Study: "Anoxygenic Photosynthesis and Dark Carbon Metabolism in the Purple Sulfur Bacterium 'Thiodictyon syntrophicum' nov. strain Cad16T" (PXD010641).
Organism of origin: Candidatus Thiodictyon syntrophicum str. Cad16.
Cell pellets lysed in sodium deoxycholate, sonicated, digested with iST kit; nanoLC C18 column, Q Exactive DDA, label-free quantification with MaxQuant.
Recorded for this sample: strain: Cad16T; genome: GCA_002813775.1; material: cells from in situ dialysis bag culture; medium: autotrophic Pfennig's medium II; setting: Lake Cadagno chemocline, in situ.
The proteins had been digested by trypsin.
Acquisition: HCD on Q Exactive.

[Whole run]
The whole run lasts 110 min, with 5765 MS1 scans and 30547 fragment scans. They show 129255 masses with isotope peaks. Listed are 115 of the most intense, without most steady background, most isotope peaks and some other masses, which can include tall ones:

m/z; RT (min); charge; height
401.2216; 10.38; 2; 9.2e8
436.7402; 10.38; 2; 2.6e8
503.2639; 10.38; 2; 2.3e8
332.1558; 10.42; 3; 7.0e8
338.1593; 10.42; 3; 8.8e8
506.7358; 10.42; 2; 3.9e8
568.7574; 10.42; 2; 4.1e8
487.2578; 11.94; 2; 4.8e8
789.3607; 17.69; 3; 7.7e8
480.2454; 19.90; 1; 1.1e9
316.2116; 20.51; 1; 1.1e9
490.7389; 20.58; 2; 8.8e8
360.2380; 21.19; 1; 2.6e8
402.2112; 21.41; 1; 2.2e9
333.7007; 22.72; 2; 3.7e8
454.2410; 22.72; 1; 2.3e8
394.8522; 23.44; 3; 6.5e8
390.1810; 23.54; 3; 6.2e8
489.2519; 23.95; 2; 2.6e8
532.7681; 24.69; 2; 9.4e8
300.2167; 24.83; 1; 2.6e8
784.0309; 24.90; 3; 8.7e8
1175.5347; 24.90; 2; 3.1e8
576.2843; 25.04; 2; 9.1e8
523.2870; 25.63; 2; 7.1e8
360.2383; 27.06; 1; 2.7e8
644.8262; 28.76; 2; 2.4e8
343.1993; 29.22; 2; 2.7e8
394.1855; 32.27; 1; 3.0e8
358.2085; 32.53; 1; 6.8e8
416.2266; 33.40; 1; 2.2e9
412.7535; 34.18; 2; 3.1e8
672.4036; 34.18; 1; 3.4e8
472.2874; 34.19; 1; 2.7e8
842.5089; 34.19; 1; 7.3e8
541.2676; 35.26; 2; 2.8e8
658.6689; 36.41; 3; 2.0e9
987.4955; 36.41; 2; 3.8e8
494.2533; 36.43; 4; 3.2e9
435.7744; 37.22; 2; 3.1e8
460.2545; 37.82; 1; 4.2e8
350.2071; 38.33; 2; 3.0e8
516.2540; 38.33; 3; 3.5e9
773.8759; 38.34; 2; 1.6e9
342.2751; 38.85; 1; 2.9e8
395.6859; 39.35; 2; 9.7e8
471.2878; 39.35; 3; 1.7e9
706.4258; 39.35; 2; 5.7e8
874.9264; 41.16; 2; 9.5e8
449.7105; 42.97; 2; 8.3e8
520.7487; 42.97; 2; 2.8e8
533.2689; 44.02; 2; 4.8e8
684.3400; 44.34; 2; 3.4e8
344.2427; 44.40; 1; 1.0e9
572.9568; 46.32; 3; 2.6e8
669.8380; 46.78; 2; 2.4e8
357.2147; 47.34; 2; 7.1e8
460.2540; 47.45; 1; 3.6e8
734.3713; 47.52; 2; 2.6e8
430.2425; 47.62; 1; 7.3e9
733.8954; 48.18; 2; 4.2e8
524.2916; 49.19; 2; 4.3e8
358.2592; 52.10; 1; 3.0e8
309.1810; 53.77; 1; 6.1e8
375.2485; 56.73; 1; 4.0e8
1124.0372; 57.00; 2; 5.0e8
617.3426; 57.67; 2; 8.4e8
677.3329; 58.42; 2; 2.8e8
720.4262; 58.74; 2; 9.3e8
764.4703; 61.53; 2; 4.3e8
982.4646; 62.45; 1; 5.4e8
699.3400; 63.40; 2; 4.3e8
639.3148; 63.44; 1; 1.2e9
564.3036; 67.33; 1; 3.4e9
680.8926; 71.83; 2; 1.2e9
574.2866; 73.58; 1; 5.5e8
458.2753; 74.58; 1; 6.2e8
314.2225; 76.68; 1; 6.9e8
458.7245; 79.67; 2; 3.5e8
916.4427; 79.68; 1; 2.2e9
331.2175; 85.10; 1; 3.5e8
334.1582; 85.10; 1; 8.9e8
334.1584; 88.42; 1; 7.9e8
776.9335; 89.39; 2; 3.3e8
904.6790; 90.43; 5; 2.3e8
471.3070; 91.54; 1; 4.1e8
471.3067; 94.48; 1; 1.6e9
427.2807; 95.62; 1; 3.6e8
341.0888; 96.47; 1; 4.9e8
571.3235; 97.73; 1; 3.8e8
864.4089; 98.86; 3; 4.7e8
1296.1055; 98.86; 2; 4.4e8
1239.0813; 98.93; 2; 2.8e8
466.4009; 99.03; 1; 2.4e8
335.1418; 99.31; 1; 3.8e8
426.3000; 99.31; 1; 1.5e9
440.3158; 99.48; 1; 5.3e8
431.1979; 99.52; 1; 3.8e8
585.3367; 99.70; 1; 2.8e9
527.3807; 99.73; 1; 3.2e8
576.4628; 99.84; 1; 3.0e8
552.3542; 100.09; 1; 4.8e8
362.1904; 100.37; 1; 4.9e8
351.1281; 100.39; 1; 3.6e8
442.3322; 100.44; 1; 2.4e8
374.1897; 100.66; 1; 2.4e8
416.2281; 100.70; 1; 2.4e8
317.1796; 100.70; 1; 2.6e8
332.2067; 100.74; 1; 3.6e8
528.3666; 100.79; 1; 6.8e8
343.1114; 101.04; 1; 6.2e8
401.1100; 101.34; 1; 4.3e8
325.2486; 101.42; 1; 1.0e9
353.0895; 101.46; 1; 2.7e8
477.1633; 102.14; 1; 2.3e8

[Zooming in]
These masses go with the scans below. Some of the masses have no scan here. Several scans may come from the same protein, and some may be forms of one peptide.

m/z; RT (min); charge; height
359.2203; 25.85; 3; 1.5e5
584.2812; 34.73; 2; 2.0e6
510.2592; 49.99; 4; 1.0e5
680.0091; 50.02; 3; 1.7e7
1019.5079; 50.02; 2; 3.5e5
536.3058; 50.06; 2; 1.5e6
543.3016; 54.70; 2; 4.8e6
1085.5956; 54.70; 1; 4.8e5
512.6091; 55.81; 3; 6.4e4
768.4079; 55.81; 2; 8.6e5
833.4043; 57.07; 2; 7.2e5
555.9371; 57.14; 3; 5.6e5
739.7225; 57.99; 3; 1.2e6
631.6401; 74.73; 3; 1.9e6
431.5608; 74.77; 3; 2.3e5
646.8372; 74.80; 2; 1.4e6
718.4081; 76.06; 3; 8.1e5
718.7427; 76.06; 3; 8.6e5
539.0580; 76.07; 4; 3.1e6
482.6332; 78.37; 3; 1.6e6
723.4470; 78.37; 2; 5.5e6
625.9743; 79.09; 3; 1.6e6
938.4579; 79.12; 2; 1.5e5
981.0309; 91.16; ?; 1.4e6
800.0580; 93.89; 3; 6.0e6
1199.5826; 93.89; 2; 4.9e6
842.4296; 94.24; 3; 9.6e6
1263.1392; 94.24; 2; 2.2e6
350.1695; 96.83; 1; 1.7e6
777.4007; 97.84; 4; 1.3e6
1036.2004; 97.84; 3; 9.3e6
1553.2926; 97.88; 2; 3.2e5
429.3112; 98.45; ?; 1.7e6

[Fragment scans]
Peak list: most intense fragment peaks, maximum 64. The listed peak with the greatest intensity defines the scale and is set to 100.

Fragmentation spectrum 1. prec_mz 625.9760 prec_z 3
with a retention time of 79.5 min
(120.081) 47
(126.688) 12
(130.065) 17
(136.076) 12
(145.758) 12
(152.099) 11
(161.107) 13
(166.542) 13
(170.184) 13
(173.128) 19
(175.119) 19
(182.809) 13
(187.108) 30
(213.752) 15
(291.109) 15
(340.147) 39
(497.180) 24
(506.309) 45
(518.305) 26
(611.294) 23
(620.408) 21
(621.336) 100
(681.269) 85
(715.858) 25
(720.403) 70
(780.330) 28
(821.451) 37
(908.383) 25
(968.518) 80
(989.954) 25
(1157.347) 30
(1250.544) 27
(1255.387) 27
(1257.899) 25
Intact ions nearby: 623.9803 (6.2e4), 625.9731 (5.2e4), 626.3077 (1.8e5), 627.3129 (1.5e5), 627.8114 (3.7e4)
Proposed peptide: MHGPEEVQFTVDLFAR (confident, 99%)
Fragment assignments:
mz,ion
175.119,y1
506.309,y4
621.336,y5
720.403,y6
821.451,y7
968.518,y8
681.269,b6
780.330,b7
908.383,b8
120.081,F immonium

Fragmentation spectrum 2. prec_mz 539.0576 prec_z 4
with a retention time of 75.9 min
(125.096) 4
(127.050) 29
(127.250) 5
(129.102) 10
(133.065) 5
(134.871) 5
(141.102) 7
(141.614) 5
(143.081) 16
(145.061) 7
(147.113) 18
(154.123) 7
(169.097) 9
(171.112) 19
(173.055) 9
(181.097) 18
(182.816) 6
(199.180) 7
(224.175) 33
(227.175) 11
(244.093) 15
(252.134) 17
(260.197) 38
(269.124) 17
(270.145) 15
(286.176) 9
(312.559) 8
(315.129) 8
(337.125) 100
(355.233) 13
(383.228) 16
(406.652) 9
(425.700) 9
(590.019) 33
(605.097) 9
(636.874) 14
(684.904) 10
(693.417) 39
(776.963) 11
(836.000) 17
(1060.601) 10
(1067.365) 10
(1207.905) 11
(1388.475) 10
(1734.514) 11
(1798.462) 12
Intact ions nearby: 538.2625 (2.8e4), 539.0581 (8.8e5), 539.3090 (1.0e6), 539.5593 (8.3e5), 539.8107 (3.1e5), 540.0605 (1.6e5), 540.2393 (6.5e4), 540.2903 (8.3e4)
Proposed peptide: GDAAAPTAILLVNHGLHLELK (confident, 99%)
Fragment assignments:
mz,ion
147.113,y1
260.197,y2
636.874,y11++
693.417,y12++
836.000,y15++
590.019,y16+++
173.055,b2
244.093,b3
315.129,b4
129.102,y1-H2O
684.904,y12-NH3++
776.963,y14-NH3++
145.061,a2
252.134,internal APT-H2O
270.145,internal APT
286.176,internal TAI
383.228,internal PTAI

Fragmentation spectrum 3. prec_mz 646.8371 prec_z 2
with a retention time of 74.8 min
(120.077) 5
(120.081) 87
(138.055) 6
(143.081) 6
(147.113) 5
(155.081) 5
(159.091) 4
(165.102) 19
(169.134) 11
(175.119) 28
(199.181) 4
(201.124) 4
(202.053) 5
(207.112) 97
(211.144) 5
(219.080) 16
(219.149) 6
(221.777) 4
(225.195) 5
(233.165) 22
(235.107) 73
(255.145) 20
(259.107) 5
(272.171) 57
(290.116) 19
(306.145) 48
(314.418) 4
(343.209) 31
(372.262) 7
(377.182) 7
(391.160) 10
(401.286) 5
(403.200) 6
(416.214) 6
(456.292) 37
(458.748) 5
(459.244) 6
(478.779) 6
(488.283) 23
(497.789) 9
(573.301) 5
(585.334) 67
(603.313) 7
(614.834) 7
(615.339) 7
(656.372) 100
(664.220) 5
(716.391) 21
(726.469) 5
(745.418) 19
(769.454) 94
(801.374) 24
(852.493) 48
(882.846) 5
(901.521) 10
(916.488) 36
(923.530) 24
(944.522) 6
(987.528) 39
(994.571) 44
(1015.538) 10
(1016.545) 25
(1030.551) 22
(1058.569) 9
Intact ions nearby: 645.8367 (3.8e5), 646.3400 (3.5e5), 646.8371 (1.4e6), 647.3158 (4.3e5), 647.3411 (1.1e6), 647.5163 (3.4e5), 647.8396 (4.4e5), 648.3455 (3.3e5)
Proposed peptide: SFAAM[+15.9949]LAELAPR (confident, 99%)
Fragment assignments:
mz,ion
175.119,y1
272.171,y2
343.209,y3
456.292,y4
585.334,y5
656.372,y6
769.454,y7
916.488,y8
458.748,y8++
987.528,y9
1058.569,y10
603.313,y11++
235.107,b2
306.145,b3
377.182,b4
255.145,y2-NH3
852.493,y8-CH4SO
923.530,y9-CH4SO
994.571,y10-CH4SO
573.301,b6-CH4SO
207.112,a2
614.834,precursor-CH4SO++
143.081,internal AA
219.080,internal AM[+15.9949]
290.116,internal AAM[+15.9949]
403.200,internal AAM[+15.9949]L
120.081,F immonium
615.339,precursor-CH4SO++ M+1

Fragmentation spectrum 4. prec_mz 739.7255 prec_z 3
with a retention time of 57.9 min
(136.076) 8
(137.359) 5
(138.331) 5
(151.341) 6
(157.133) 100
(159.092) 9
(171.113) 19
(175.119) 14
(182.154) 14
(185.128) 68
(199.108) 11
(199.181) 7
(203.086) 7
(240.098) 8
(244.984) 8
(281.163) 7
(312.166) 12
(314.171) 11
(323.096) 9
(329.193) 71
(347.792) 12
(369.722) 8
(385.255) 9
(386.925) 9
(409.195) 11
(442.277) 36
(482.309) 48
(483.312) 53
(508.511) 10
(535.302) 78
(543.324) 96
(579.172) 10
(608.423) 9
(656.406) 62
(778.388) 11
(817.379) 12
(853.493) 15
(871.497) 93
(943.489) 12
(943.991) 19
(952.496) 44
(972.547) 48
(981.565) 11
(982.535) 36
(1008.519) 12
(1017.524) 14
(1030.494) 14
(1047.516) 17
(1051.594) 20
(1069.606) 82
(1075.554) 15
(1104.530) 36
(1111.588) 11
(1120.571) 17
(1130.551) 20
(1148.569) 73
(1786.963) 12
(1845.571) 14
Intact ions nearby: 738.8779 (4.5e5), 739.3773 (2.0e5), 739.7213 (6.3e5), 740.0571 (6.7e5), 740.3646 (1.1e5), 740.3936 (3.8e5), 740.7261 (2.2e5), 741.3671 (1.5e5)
Proposed peptide: ALEPDRTYTTPTGGTLTLPGR (confident, 99%)
Fragment assignments:
mz,ion
175.119,y1
329.193,y3
442.277,y4
543.324,y5
656.406,y6
871.497,y9
972.547,y10
1069.606,y11
535.302,y11++
952.496,y18++
185.128,b2
314.171,b3
1047.516,b9
312.166,y3-NH3
853.493,y9-H2O
1051.594,y11-H2O
943.489,y18-H2O++
943.991,y18-NH3++
1130.551,b10-H2O
157.133,a2
171.113,internal TP-CO
199.108,internal TP
136.076,Y immonium

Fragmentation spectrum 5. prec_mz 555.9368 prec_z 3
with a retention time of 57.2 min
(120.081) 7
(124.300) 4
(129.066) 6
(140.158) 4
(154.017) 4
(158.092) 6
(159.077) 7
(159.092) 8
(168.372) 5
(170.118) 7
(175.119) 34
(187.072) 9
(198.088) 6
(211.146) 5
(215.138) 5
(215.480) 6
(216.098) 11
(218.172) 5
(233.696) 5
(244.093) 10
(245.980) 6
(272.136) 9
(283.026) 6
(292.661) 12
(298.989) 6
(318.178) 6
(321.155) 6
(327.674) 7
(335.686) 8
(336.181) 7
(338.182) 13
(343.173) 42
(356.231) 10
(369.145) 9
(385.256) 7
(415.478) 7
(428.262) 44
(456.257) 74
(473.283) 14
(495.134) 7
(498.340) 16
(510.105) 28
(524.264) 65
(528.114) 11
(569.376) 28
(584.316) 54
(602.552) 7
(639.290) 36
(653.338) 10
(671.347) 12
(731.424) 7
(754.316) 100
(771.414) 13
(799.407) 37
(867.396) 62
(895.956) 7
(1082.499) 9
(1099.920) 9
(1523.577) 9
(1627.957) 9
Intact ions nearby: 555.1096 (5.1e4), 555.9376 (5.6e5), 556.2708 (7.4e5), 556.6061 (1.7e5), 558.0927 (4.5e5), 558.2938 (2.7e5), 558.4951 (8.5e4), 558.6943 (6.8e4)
Proposed peptide: RDAIQSQIDDWYR (confident, 99%)
Fragment assignments:
mz,ion
175.119,y1
338.182,y2
524.264,y3
639.290,y4
754.316,y5
867.396,y6
1082.499,y8
272.136,b2
343.173,b3
456.257,b4
584.316,b5
292.661,b5++
671.347,b6
336.181,b6++
799.407,b7
158.092,y1-NH3
321.155,y2-NH3
369.145,y5-NH3++
653.338,b6-H2O
428.262,a4
771.414,a7
159.077,internal DA-CO
187.072,internal DA
198.088,internal QS-H2O
216.098,internal QS
159.092,W immonium

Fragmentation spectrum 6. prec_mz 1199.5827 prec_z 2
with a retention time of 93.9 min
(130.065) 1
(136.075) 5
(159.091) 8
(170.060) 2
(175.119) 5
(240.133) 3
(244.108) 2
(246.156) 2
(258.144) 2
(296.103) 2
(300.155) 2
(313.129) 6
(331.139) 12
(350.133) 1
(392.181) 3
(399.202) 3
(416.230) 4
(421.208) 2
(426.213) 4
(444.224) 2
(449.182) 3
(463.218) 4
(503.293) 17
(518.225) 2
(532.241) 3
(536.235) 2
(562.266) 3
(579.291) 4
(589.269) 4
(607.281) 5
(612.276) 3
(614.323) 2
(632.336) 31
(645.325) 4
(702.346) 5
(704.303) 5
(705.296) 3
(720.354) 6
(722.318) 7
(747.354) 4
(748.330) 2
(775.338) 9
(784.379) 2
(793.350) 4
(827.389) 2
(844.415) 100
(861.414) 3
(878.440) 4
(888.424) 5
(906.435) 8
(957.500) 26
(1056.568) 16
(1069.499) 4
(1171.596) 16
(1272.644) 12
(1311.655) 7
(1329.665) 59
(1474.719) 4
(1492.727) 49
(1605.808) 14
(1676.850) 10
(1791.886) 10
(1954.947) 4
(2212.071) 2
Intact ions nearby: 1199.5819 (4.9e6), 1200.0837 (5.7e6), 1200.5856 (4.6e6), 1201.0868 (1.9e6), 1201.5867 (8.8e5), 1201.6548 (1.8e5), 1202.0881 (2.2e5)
Proposed peptide: WGSLYDALYGTDVIPDEGSLAR (confident, 99%)
Fragment assignments:
mz,ion
175.119,y1
246.156,y2
503.293,y5
632.336,y6
844.415,y8
957.500,y9
1056.568,y10
1171.596,y11
1272.644,y12
1329.665,y13
1492.727,y14
1605.808,y15
1676.850,y16
1791.886,y17
1954.947,y18
2212.071,y21
244.108,b2
331.139,b3
444.224,b4
607.281,b5
722.318,b6
793.350,b7
906.435,b8
1069.499,b9
614.323,y6-H2O
827.389,y8-NH3
1311.655,y13-H2O
1474.719,y14-H2O
313.129,b3-H2O
426.213,b4-H2O
704.303,b6-H2O
775.338,b7-H2O
888.424,b8-H2O
416.230,a4
579.291,a5
878.440,a8
240.133,internal GSL-H2O
258.144,internal GSL
300.155,internal DAL
350.133,internal YDA
392.181,internal LYD
421.208,internal GSLY
463.218,internal LYDA
136.075,Y immonium
159.091,W immonium

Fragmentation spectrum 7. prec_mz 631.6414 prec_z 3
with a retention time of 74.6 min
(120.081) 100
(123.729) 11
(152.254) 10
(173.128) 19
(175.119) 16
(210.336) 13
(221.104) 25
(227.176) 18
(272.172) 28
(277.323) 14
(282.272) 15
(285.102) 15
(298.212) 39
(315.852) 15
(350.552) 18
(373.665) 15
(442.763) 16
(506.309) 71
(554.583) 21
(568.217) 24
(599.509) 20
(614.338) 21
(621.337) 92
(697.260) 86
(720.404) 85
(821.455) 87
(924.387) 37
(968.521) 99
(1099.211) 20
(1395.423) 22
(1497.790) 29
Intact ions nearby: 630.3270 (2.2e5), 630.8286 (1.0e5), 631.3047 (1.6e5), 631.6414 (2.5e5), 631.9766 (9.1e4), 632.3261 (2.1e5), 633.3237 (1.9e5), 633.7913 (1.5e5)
Proposed peptide: M[+15.9949]HGPEEVQFTVDLFAR via the M+1 peak (confident, 98%)
Fragment assignments:
mz,ion
175.119,y1
506.309,y4
621.337,y5
720.404,y6
821.455,y7
968.521,y8
285.102,b2
568.217,b5
697.260,b6
924.387,b8
221.104,b2-CH4SO
120.081,F immonium

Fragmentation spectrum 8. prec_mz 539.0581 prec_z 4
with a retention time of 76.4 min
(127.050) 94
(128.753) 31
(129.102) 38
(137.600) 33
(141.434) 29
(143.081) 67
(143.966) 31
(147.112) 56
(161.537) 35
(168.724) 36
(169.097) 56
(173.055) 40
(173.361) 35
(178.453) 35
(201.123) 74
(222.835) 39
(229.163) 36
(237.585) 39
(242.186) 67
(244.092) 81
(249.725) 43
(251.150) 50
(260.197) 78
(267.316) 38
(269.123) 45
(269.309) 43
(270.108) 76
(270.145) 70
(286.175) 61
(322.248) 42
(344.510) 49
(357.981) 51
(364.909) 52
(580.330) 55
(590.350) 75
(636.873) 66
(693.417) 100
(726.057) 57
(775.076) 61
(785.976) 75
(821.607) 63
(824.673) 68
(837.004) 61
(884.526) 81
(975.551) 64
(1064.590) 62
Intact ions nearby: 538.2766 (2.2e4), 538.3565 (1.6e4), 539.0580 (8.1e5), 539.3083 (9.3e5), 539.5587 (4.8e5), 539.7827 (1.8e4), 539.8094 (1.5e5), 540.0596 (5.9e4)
Same precursor as scan 2. The peaks in common include scan 2's b2, b3, y1, y2, y11++ and y12++.
Proposed peptide: GDAAAPTAILLVNHGLHLELK (probable, 90%)
Fragment assignments:
mz,ion
147.112,y1
260.197,y2
580.330,y10++
636.873,y11++
693.417,y12++
884.526,y16++
173.055,b2
244.092,b3
129.102,y1-H2O
242.186,y2-H2O
270.145,internal APT
286.175,internal TAI

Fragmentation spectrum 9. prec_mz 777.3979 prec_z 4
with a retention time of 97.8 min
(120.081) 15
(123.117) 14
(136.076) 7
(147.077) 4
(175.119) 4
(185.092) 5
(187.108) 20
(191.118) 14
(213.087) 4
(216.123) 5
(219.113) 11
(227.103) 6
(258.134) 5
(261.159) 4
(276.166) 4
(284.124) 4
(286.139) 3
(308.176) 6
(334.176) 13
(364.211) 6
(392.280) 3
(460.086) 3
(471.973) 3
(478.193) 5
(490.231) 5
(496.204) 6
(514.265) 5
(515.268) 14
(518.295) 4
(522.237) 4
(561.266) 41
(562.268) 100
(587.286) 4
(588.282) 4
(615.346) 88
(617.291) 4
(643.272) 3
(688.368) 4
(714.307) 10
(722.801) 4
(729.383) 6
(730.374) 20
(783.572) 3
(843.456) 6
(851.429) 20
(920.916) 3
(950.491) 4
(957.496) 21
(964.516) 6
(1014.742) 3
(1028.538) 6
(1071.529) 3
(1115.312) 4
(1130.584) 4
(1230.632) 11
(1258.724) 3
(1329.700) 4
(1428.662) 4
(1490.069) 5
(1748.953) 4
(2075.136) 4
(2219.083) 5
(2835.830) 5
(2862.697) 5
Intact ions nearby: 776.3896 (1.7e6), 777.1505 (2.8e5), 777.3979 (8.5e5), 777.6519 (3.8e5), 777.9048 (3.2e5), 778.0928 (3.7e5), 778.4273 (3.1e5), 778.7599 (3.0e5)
Proposed peptide: AFLADIGYLVPEGPDFAVTTANLDPEITR via the M+1 peak (confident, 99%)
Fragment assignments:
mz,ion
175.119,y1
276.166,y2
518.295,y4
615.346,y5
308.176,y5++
730.374,y6
843.456,y7
957.496,y8
1028.538,y9
1230.632,y11
1329.700,y12
1071.529,y20++
219.113,b2
688.368,b7
851.429,b8
964.516,b9
191.118,a2
185.092,internal PD-CO
213.087,internal PD
227.103,internal PE
261.159,internal FL
284.124,internal PEG
286.139,internal DIG
334.176,internal IGY
496.204,internal PEGPD
643.272,internal PEGPDF
120.081,F immonium
136.076,Y immonium

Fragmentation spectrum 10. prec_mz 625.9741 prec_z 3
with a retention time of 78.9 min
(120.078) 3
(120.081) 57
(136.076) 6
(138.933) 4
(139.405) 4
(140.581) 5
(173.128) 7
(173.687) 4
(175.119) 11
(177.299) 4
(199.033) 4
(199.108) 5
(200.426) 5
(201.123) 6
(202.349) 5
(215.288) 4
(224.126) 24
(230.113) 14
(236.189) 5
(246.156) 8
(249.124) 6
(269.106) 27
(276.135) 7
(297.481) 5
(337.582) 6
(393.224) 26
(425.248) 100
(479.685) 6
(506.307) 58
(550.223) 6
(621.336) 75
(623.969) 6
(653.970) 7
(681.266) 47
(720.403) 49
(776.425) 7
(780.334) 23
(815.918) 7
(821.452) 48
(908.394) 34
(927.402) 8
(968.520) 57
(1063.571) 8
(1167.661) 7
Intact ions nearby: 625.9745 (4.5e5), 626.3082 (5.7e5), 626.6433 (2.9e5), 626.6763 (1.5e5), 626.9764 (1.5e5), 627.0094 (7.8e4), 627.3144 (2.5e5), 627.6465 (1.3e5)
The same precursor as scan 1. The peaks in common include that scan's b7, b8, y1, y4, y5, y6, y7 and y8.
Proposed peptide: MHGPEEVQFTVDLFAR (confident, 99%)
Fragment assignments:
mz,ion
175.119,y1
246.156,y2
393.224,y3
506.307,y4
621.336,y5
720.403,y6
821.452,y7
968.520,y8
269.106,b2
681.266,b6
780.334,b7
908.394,b8
173.128,internal TV-CO
201.123,internal TV
249.124,internal FT
276.135,internal QF
120.081,F immonium

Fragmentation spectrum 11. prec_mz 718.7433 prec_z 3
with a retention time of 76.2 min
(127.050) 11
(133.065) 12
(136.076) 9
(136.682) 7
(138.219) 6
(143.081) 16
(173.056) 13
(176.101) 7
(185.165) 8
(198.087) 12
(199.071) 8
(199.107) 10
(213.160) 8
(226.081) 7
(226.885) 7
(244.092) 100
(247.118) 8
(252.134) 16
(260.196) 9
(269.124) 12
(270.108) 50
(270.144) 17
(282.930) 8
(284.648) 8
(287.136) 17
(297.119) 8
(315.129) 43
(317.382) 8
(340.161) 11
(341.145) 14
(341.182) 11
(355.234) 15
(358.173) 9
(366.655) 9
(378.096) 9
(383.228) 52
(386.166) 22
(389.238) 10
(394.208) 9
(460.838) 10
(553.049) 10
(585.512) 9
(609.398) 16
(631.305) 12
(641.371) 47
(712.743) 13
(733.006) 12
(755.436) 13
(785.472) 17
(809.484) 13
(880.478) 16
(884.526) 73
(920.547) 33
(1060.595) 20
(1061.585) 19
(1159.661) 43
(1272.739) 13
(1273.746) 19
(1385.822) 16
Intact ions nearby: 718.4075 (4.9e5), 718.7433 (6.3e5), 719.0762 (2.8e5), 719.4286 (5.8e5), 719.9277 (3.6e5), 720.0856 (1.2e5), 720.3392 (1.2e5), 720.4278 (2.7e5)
Proposed peptide: GDAAAPTAILLVNHGLHLELK via the M+1 peak (confident, 99%)
Fragment assignments:
mz,ion
260.196,y2
389.238,y3
809.484,y7
1060.595,y9
1159.661,y10
1272.739,y11
1385.822,y12
785.472,y14++
884.526,y16++
173.056,b2
244.092,b3
315.129,b4
386.166,b5
226.081,b3-H2O
297.119,b4-H2O
287.136,a4
358.173,a5
143.081,internal AA
185.165,internal LV-CO
199.107,internal PT
213.160,internal LV
252.134,internal APT-H2O
270.144,internal APT
341.182,internal AAPT
383.228,internal PTAI
609.398,internal PTAILL
1273.746,y11 M+1

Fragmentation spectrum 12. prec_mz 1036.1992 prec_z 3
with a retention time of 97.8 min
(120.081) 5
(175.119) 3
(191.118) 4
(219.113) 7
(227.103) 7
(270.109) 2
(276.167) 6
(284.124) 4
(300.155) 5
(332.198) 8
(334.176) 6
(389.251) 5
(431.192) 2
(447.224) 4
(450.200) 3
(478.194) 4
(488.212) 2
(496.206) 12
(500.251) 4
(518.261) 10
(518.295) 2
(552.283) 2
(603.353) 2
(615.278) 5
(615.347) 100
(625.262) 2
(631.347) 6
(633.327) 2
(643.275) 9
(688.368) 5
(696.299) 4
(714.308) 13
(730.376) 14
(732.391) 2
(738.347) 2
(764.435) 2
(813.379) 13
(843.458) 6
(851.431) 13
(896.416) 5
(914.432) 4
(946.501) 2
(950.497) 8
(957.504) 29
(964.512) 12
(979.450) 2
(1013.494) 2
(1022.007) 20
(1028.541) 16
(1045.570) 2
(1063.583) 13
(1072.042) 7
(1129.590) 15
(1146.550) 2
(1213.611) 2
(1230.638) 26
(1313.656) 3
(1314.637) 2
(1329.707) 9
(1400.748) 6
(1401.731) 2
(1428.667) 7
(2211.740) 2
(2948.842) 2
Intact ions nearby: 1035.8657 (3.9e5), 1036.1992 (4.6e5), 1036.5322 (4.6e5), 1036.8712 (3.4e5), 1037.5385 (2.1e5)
Proposed peptide: AFLADIGYLVPEGPDFAVTTANLDPEITR via the M+1 peak (confident, 98%)
Fragment assignments:
mz,ion
175.119,y1
276.167,y2
389.251,y3
518.295,y4
615.347,y5
730.376,y6
843.458,y7
957.504,y8
1028.541,y9
1129.590,y10
1230.638,y11
1329.707,y12
1400.748,y13
1022.007,y19++
219.113,b2
332.198,b3
518.261,b5
631.347,b6
688.368,b7
851.431,b8
964.512,b9
1063.583,b10
1213.611,y11-NH3
1013.494,y19-NH3++
500.251,b5-H2O
946.501,b9-H2O
1045.570,b10-H2O
191.118,a2
603.353,a6
227.103,internal PE
270.109,internal GPD
284.124,internal PEG
300.155,internal LAD
334.176,internal IGY
431.192,internal PDFA
447.224,internal FLAD
496.206,internal PEGPD
643.275,internal PEGPDF
120.081,F immonium

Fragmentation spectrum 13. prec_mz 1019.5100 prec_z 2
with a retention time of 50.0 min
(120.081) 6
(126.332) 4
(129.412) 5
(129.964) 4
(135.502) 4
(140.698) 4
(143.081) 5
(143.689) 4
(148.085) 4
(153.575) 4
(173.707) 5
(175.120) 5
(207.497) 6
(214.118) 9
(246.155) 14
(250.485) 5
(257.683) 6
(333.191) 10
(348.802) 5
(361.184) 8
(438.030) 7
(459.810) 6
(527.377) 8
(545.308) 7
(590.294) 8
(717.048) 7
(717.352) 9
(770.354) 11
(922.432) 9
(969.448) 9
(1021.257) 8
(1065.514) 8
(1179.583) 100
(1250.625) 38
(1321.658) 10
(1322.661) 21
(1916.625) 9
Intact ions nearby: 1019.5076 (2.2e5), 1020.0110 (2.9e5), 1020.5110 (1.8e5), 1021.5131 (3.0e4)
Proposed peptide: AAAFLDQAAPLAQGSHQDAR (confident, 99%)
Fragment assignments:
mz,ion
175.120,y1
246.155,y2
770.354,y7
969.448,y9
1179.583,y11
590.294,y11++
1250.625,y12
1321.658,y13
143.081,b2
214.118,b3
361.184,b4
717.352,b7
1065.514,y10-NH3
333.191,a4
120.081,F immonium

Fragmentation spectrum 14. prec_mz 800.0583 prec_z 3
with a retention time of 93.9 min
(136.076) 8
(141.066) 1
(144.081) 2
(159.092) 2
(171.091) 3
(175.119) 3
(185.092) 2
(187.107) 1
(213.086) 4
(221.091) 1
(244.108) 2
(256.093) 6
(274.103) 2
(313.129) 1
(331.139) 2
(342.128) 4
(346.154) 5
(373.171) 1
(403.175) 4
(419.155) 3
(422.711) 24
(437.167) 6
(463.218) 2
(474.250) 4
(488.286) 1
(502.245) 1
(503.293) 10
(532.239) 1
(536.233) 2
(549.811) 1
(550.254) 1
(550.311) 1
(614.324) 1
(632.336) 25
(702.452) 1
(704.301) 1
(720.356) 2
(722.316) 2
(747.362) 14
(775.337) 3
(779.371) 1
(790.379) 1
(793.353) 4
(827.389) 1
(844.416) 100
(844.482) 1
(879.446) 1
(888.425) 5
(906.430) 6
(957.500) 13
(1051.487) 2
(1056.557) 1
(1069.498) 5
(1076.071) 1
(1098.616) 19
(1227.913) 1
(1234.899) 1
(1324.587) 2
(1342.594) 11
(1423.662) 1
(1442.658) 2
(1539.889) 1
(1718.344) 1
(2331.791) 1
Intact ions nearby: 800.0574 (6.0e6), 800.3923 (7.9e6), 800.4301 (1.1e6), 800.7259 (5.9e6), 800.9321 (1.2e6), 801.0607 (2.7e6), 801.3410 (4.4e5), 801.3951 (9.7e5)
The same neutral mass as scan 6, in a different charge state and at about the same time. The peaks in common include that scan's b7, b8, b9, y1, y5, y6, y8 and y9.
Proposed peptide: WGSLYDALYGTDVIPDEGSLAR (confident, 98%)
Fragment assignments:
mz,ion
175.119,y1
503.293,y5
632.336,y6
747.362,y7
844.416,y8
422.711,y8++
957.500,y9
244.108,b2
331.139,b3
722.316,b6
793.353,b7
906.430,b8
1069.498,b9
1342.594,b12
614.324,y6-H2O
827.389,y8-NH3
313.129,b3-H2O
704.301,b6-H2O
775.337,b7-H2O
888.425,b8-H2O
1051.487,b9-H2O
1324.587,b12-H2O
1423.662,b13-H2O
185.092,internal PD-CO
213.086,internal PD
221.091,internal YG
256.093,internal GTD-H2O
274.103,internal GTD
342.128,internal PDE
373.171,internal GTDV
437.167,internal YGTD
463.218,internal LYDA
136.076,Y immonium
159.092,W immonium

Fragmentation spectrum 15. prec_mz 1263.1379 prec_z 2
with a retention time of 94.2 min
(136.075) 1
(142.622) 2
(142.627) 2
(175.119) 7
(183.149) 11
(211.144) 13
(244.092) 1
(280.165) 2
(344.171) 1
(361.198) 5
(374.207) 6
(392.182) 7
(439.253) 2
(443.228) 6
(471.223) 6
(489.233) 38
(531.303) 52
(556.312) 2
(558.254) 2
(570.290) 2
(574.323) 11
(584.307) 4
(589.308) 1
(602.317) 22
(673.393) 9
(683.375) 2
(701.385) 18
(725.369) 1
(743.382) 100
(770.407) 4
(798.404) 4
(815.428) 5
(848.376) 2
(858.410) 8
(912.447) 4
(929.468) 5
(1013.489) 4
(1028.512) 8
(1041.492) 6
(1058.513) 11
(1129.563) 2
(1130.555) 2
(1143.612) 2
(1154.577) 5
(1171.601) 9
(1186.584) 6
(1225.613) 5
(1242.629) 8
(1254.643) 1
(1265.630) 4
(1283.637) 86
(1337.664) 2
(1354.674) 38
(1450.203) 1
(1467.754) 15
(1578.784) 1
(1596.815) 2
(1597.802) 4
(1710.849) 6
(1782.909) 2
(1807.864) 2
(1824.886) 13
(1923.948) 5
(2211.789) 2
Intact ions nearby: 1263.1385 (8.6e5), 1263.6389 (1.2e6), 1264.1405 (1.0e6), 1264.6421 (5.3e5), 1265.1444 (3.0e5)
Proposed peptide: PLYDLVNNEIAPGTGIDPDGLWR (confident, 99%)
Fragment assignments:
mz,ion
175.119,y1
361.198,y2
531.303,y4
743.382,y6
858.410,y7
1028.512,y9
1129.563,y10
1186.584,y11
1283.637,y12
1354.674,y13
1467.754,y14
1710.849,y16
1824.886,y17
1923.948,y18
211.144,b2
374.207,b3
489.233,b4
602.317,b5
701.385,b6
815.428,b7
929.468,b8
1058.513,b9
1171.601,b10
1242.629,b11
344.171,y2-NH3
725.369,y6-H2O
1265.630,y12-H2O
1578.784,y15-H2O
1807.864,y17-NH3
471.223,b4-H2O
584.307,b5-H2O
683.375,b6-H2O
798.404,b7-NH3
912.447,b8-NH3
1041.492,b9-NH3
1154.577,b10-NH3
1225.613,b11-NH3
183.149,a2
574.323,a5
673.393,a6
244.092,internal NE
392.182,internal LYD
136.075,Y immonium

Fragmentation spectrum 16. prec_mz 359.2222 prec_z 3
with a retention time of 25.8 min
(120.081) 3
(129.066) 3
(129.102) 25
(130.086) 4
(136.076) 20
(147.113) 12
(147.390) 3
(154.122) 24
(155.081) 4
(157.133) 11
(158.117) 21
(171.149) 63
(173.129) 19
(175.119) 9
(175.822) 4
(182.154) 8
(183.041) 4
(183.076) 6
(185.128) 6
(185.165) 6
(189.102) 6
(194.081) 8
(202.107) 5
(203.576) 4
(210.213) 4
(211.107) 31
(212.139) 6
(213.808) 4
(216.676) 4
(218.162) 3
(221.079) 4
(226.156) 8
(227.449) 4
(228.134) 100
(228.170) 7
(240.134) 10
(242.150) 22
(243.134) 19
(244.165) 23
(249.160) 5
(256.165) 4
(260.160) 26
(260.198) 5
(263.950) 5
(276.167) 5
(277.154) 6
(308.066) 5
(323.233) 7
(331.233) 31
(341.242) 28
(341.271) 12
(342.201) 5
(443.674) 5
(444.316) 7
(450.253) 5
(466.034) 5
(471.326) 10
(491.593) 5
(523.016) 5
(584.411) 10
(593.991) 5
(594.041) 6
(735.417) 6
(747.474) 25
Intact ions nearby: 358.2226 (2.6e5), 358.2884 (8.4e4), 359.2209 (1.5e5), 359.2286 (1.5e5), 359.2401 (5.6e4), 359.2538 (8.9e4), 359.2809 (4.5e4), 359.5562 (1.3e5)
Proposed peptide: AGSIYIVKPK (probable, 90%)
Fragment assignments:
mz,ion
147.113,y1
244.165,y2
471.326,y4
584.411,y5
747.474,y6
129.066,b2
129.102,y1-H2O
130.086,y1-NH3
226.156,y2-H2O
136.076,Y immonium

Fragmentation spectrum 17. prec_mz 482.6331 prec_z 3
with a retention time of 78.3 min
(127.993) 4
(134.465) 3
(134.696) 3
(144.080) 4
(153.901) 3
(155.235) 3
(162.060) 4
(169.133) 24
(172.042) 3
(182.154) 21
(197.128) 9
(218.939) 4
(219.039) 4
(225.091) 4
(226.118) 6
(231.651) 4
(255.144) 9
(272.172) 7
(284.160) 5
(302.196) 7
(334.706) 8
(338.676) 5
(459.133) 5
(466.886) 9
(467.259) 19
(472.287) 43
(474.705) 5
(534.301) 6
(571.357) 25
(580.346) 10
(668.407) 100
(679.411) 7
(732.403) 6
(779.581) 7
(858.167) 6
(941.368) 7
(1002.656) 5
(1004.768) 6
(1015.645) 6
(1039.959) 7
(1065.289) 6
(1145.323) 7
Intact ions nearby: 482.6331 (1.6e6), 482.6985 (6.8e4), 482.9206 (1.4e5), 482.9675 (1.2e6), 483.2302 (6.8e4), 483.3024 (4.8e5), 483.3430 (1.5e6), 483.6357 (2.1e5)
Proposed peptide: IAGPQLVVPVSIPR (confident, 99%)
Fragment assignments:
mz,ion
272.172,y2
472.287,y4
571.357,y5
668.407,y6
334.706,y6++
467.259,b5
580.346,b6
679.411,b7
255.144,y2-NH3
169.133,internal VP-CO
197.128,internal VP
226.118,internal PQ
284.160,internal PVS

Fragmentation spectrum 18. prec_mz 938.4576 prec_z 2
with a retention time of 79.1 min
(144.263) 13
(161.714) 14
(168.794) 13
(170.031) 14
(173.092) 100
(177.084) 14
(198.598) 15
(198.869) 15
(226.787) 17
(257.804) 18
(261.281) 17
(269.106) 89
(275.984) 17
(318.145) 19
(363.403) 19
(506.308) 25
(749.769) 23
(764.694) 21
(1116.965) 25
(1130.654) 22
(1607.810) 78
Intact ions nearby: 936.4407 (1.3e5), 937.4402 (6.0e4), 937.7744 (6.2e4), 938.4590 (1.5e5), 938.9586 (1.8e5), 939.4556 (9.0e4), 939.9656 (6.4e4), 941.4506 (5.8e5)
Proposed peptide: MHGPEEVQFTVDLFAR (possible, 60%); else other (possible, 40%)
Fragment assignments:
mz,ion
506.308,y4
1607.810,y14
269.106,b2

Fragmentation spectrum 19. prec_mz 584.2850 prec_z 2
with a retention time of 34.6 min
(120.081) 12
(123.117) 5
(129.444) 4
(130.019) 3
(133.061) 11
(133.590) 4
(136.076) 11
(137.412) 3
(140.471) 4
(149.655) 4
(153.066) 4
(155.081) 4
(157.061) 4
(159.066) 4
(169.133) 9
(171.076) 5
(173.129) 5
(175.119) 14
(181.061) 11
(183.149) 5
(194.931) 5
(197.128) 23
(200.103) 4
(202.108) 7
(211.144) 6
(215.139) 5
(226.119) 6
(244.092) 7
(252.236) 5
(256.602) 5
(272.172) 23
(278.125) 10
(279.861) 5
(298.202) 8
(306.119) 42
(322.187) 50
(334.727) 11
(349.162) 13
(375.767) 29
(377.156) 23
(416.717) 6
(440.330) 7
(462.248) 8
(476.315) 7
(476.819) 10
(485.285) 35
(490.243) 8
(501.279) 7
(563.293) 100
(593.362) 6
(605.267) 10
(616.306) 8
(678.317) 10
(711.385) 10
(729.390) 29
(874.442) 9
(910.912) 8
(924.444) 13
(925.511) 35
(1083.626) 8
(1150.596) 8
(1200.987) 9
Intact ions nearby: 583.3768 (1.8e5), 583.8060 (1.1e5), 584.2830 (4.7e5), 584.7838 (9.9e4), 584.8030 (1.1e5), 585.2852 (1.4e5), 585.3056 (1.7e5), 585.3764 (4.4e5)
Proposed peptide: [-17.0265]-QGHAIDPGAYR (possible, 40%); else other (possible, 60%)
Fragment assignments:
mz,ion
175.119,y1
563.293,y5
678.317,y6
306.119,b3
377.156,b4
490.243,b5
605.267,b6
278.125,a3
349.162,a4
462.248,a5
226.119,internal PGA
322.187,internal HAI
136.076,Y immonium

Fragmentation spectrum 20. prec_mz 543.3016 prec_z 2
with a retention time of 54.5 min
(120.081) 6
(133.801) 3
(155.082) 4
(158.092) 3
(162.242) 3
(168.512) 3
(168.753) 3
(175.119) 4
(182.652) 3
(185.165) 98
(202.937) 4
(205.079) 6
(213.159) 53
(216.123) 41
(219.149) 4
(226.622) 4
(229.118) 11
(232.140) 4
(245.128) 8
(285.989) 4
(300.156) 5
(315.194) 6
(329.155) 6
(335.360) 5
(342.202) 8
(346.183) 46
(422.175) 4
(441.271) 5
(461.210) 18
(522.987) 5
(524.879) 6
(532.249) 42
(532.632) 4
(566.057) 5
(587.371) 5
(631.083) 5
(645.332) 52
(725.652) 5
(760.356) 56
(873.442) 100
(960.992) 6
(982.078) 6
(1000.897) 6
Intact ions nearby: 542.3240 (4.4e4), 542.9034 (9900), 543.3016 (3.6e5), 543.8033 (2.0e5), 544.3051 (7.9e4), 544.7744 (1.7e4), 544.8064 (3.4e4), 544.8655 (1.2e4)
Proposed peptide: LVIDLADNGR (confident, 99%)
Fragment assignments:
mz,ion
175.119,y1
232.140,y2
346.183,y3
461.210,y4
532.249,y5
645.332,y6
760.356,y7
873.442,y8
213.159,b2
441.271,b4
158.092,y1-NH3
329.155,y3-NH3
185.165,a2
229.118,internal ID
300.156,internal DLA
342.202,internal IDL

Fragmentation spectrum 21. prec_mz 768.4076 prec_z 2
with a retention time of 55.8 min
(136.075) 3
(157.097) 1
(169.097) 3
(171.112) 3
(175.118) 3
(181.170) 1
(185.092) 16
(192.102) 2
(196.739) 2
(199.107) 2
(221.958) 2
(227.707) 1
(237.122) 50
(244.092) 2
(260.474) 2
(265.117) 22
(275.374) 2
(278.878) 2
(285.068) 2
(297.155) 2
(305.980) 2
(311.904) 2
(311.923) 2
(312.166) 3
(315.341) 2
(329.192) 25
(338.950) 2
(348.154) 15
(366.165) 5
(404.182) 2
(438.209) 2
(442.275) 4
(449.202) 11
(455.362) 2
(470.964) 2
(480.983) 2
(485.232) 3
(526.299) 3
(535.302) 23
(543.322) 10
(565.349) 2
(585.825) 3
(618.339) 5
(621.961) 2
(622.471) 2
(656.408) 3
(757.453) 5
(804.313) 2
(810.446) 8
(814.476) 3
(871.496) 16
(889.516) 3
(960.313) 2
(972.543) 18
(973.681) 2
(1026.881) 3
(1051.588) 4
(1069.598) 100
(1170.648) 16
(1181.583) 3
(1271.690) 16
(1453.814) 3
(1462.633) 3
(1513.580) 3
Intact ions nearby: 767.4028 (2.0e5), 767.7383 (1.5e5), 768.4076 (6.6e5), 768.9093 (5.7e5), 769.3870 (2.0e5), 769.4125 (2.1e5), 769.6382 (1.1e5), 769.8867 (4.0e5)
Relative to scan 4, the neutral mass is about 681.35 Da lighter. Shared peaks include that scan's y3, y4, y5, y6, y9, y10, y11 and y11++. Shifted by that mass: scan 4's b9 to 366.165 (b3 here).
Proposed peptide: TYTTPTGGTLTLPGR (confident, 99%)
Fragment assignments:
mz,ion
175.118,y1
329.192,y3
442.275,y4
543.322,y5
656.408,y6
757.453,y7
814.476,y8
871.496,y9
972.543,y10
1069.598,y11
535.302,y11++
1170.648,y12
585.825,y12++
1271.690,y13
265.117,b2
366.165,b3
312.166,y3-NH3
526.299,y5-NH3
1051.588,y11-H2O
348.154,b3-H2O
449.202,b4-H2O
237.122,a2
171.112,internal TP-CO
199.107,internal TP
136.075,Y immonium

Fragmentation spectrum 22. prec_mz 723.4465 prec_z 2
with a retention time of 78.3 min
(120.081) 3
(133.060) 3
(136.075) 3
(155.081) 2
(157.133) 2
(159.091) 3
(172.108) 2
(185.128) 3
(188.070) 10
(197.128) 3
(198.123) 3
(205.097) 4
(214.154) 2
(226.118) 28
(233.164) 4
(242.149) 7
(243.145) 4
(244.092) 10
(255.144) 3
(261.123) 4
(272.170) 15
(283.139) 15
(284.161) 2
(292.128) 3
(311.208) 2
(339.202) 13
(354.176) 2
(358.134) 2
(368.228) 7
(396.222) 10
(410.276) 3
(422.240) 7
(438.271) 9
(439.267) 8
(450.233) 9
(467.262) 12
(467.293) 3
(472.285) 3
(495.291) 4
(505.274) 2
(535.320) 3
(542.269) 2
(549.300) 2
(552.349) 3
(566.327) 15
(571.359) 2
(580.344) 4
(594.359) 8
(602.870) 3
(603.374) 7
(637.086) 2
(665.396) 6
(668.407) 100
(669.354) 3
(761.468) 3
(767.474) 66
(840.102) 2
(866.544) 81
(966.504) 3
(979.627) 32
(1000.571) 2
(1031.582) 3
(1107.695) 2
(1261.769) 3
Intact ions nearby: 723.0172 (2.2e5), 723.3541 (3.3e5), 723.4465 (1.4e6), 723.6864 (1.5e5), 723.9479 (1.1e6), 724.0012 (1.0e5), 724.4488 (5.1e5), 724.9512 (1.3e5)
Same neutral mass as scan 17, at another charge and at about the same time. Recurring here: scan 17's b5, b6, y2, y4, y5 and y6.
Proposed peptide: IAGPQLVVPVSIPR (confident, 99%)
Fragment assignments:
mz,ion
272.170,y2
472.285,y4
571.359,y5
668.407,y6
767.474,y7
866.544,y8
979.627,y9
1107.695,y10
602.870,y11++
1261.769,y12
185.128,b2
242.149,b3
339.202,b4
467.262,b5
580.344,b6
255.144,y2-NH3
368.228,y3-NH3
594.359,y11-NH3++
450.233,b5-NH3
157.133,a2
214.154,a3
311.208,a4
439.267,a5
552.349,a6
155.081,internal GP
197.128,internal VP
198.123,internal PQ-CO
226.118,internal PQ
283.139,internal GPQ
284.161,internal PVS
354.176,internal AGPQ
396.222,internal GPQL
438.271,internal PQLV

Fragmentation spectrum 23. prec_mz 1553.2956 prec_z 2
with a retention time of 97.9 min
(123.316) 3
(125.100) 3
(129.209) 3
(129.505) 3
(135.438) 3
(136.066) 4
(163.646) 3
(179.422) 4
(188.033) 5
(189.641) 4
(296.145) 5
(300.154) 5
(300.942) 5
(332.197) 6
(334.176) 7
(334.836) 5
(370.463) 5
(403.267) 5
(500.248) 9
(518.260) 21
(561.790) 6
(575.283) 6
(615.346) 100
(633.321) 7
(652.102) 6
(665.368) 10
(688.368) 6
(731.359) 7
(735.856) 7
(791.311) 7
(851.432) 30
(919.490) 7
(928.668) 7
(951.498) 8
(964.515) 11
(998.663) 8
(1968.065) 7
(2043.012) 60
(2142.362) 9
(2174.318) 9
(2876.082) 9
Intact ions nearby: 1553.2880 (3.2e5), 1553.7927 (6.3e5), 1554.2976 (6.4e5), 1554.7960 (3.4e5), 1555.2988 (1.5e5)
Proposed peptide: AFLADIGYLVPEGPDFAVTTANLDPEITR (probable, 90%)
Fragment assignments:
mz,ion
615.346,y5
2043.012,y19
332.197,b3
518.260,b5
688.368,b7
851.432,b8
964.515,b9
500.248,b5-H2O
300.154,internal LAD
334.176,internal IGY

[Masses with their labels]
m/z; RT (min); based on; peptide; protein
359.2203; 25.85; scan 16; AGSIYIVKPK; glcB
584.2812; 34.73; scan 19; [-17.0265]-QGHAIDPGAYR (only a guess); glcB, if the peptide is right
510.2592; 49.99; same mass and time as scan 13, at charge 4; AAAFLDQAAPLAQGSHQDAR; glcB
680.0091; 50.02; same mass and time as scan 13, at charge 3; AAAFLDQAAPLAQGSHQDAR; glcB
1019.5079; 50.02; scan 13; AAAFLDQAAPLAQGSHQDAR; glcB
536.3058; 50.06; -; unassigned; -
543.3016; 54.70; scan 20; LVIDLADNGR; glcB
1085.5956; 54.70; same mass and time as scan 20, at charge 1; LVIDLADNGR; glcB
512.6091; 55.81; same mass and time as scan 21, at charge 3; TYTTPTGGTLTLPGR; glcB
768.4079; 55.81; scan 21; TYTTPTGGTLTLPGR; glcB
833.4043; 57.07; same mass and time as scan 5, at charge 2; RDAIQSQIDDWYR; glcB
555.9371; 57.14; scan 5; RDAIQSQIDDWYR; glcB
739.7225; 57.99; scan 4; ALEPDRTYTTPTGGTLTLPGR; glcB
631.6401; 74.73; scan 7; M[+15.9949]HGPEEVQFTVDLFAR via the M+1 peak; glcB
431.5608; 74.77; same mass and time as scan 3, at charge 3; SFAAM[+15.9949]LAELAPR; glcB
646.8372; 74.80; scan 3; SFAAM[+15.9949]LAELAPR; glcB
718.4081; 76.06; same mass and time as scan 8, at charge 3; GDAAAPTAILLVNHGLHLELK; glcB
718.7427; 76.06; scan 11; GDAAAPTAILLVNHGLHLELK via the M+1 peak; glcB
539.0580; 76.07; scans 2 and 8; GDAAAPTAILLVNHGLHLELK; glcB
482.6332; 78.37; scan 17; IAGPQLVVPVSIPR; glcB
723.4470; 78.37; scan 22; IAGPQLVVPVSIPR; glcB
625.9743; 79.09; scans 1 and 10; MHGPEEVQFTVDLFAR; glcB
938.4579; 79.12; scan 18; MHGPEEVQFTVDLFAR (uncertain); glcB, if the peptide is right
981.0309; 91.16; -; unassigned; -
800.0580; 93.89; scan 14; WGSLYDALYGTDVIPDEGSLAR; glcB
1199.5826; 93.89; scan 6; WGSLYDALYGTDVIPDEGSLAR; glcB
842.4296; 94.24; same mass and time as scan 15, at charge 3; PLYDLVNNEIAPGTGIDPDGLWR; glcB
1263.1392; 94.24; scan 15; PLYDLVNNEIAPGTGIDPDGLWR; glcB
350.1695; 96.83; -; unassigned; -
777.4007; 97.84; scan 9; AFLADIGYLVPEGPDFAVTTANLDPEITR via the M+1 peak; glcB
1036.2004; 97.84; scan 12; AFLADIGYLVPEGPDFAVTTANLDPEITR via the M+1 peak; glcB
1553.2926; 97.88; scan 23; AFLADIGYLVPEGPDFAVTTANLDPEITR; glcB
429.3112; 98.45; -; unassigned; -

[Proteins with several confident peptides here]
- Scans 1, 2, 3, 4, 5, 6, 7, 8, 9, 10, 11, 12, 13, 14, 15, 16, 17, 20, 21, 22 and 23: 13 peptides of Malate synthase G (glcB, A0A2K8U9G9, Candidatus Thiodictyon). These scans cover residues 15-49, 57-69, 83-125, 135-156, 172-191, 200-209, 223-243, 314-334 and 388-413 of its 723 residues. Scans 18 and 19 may belong here too.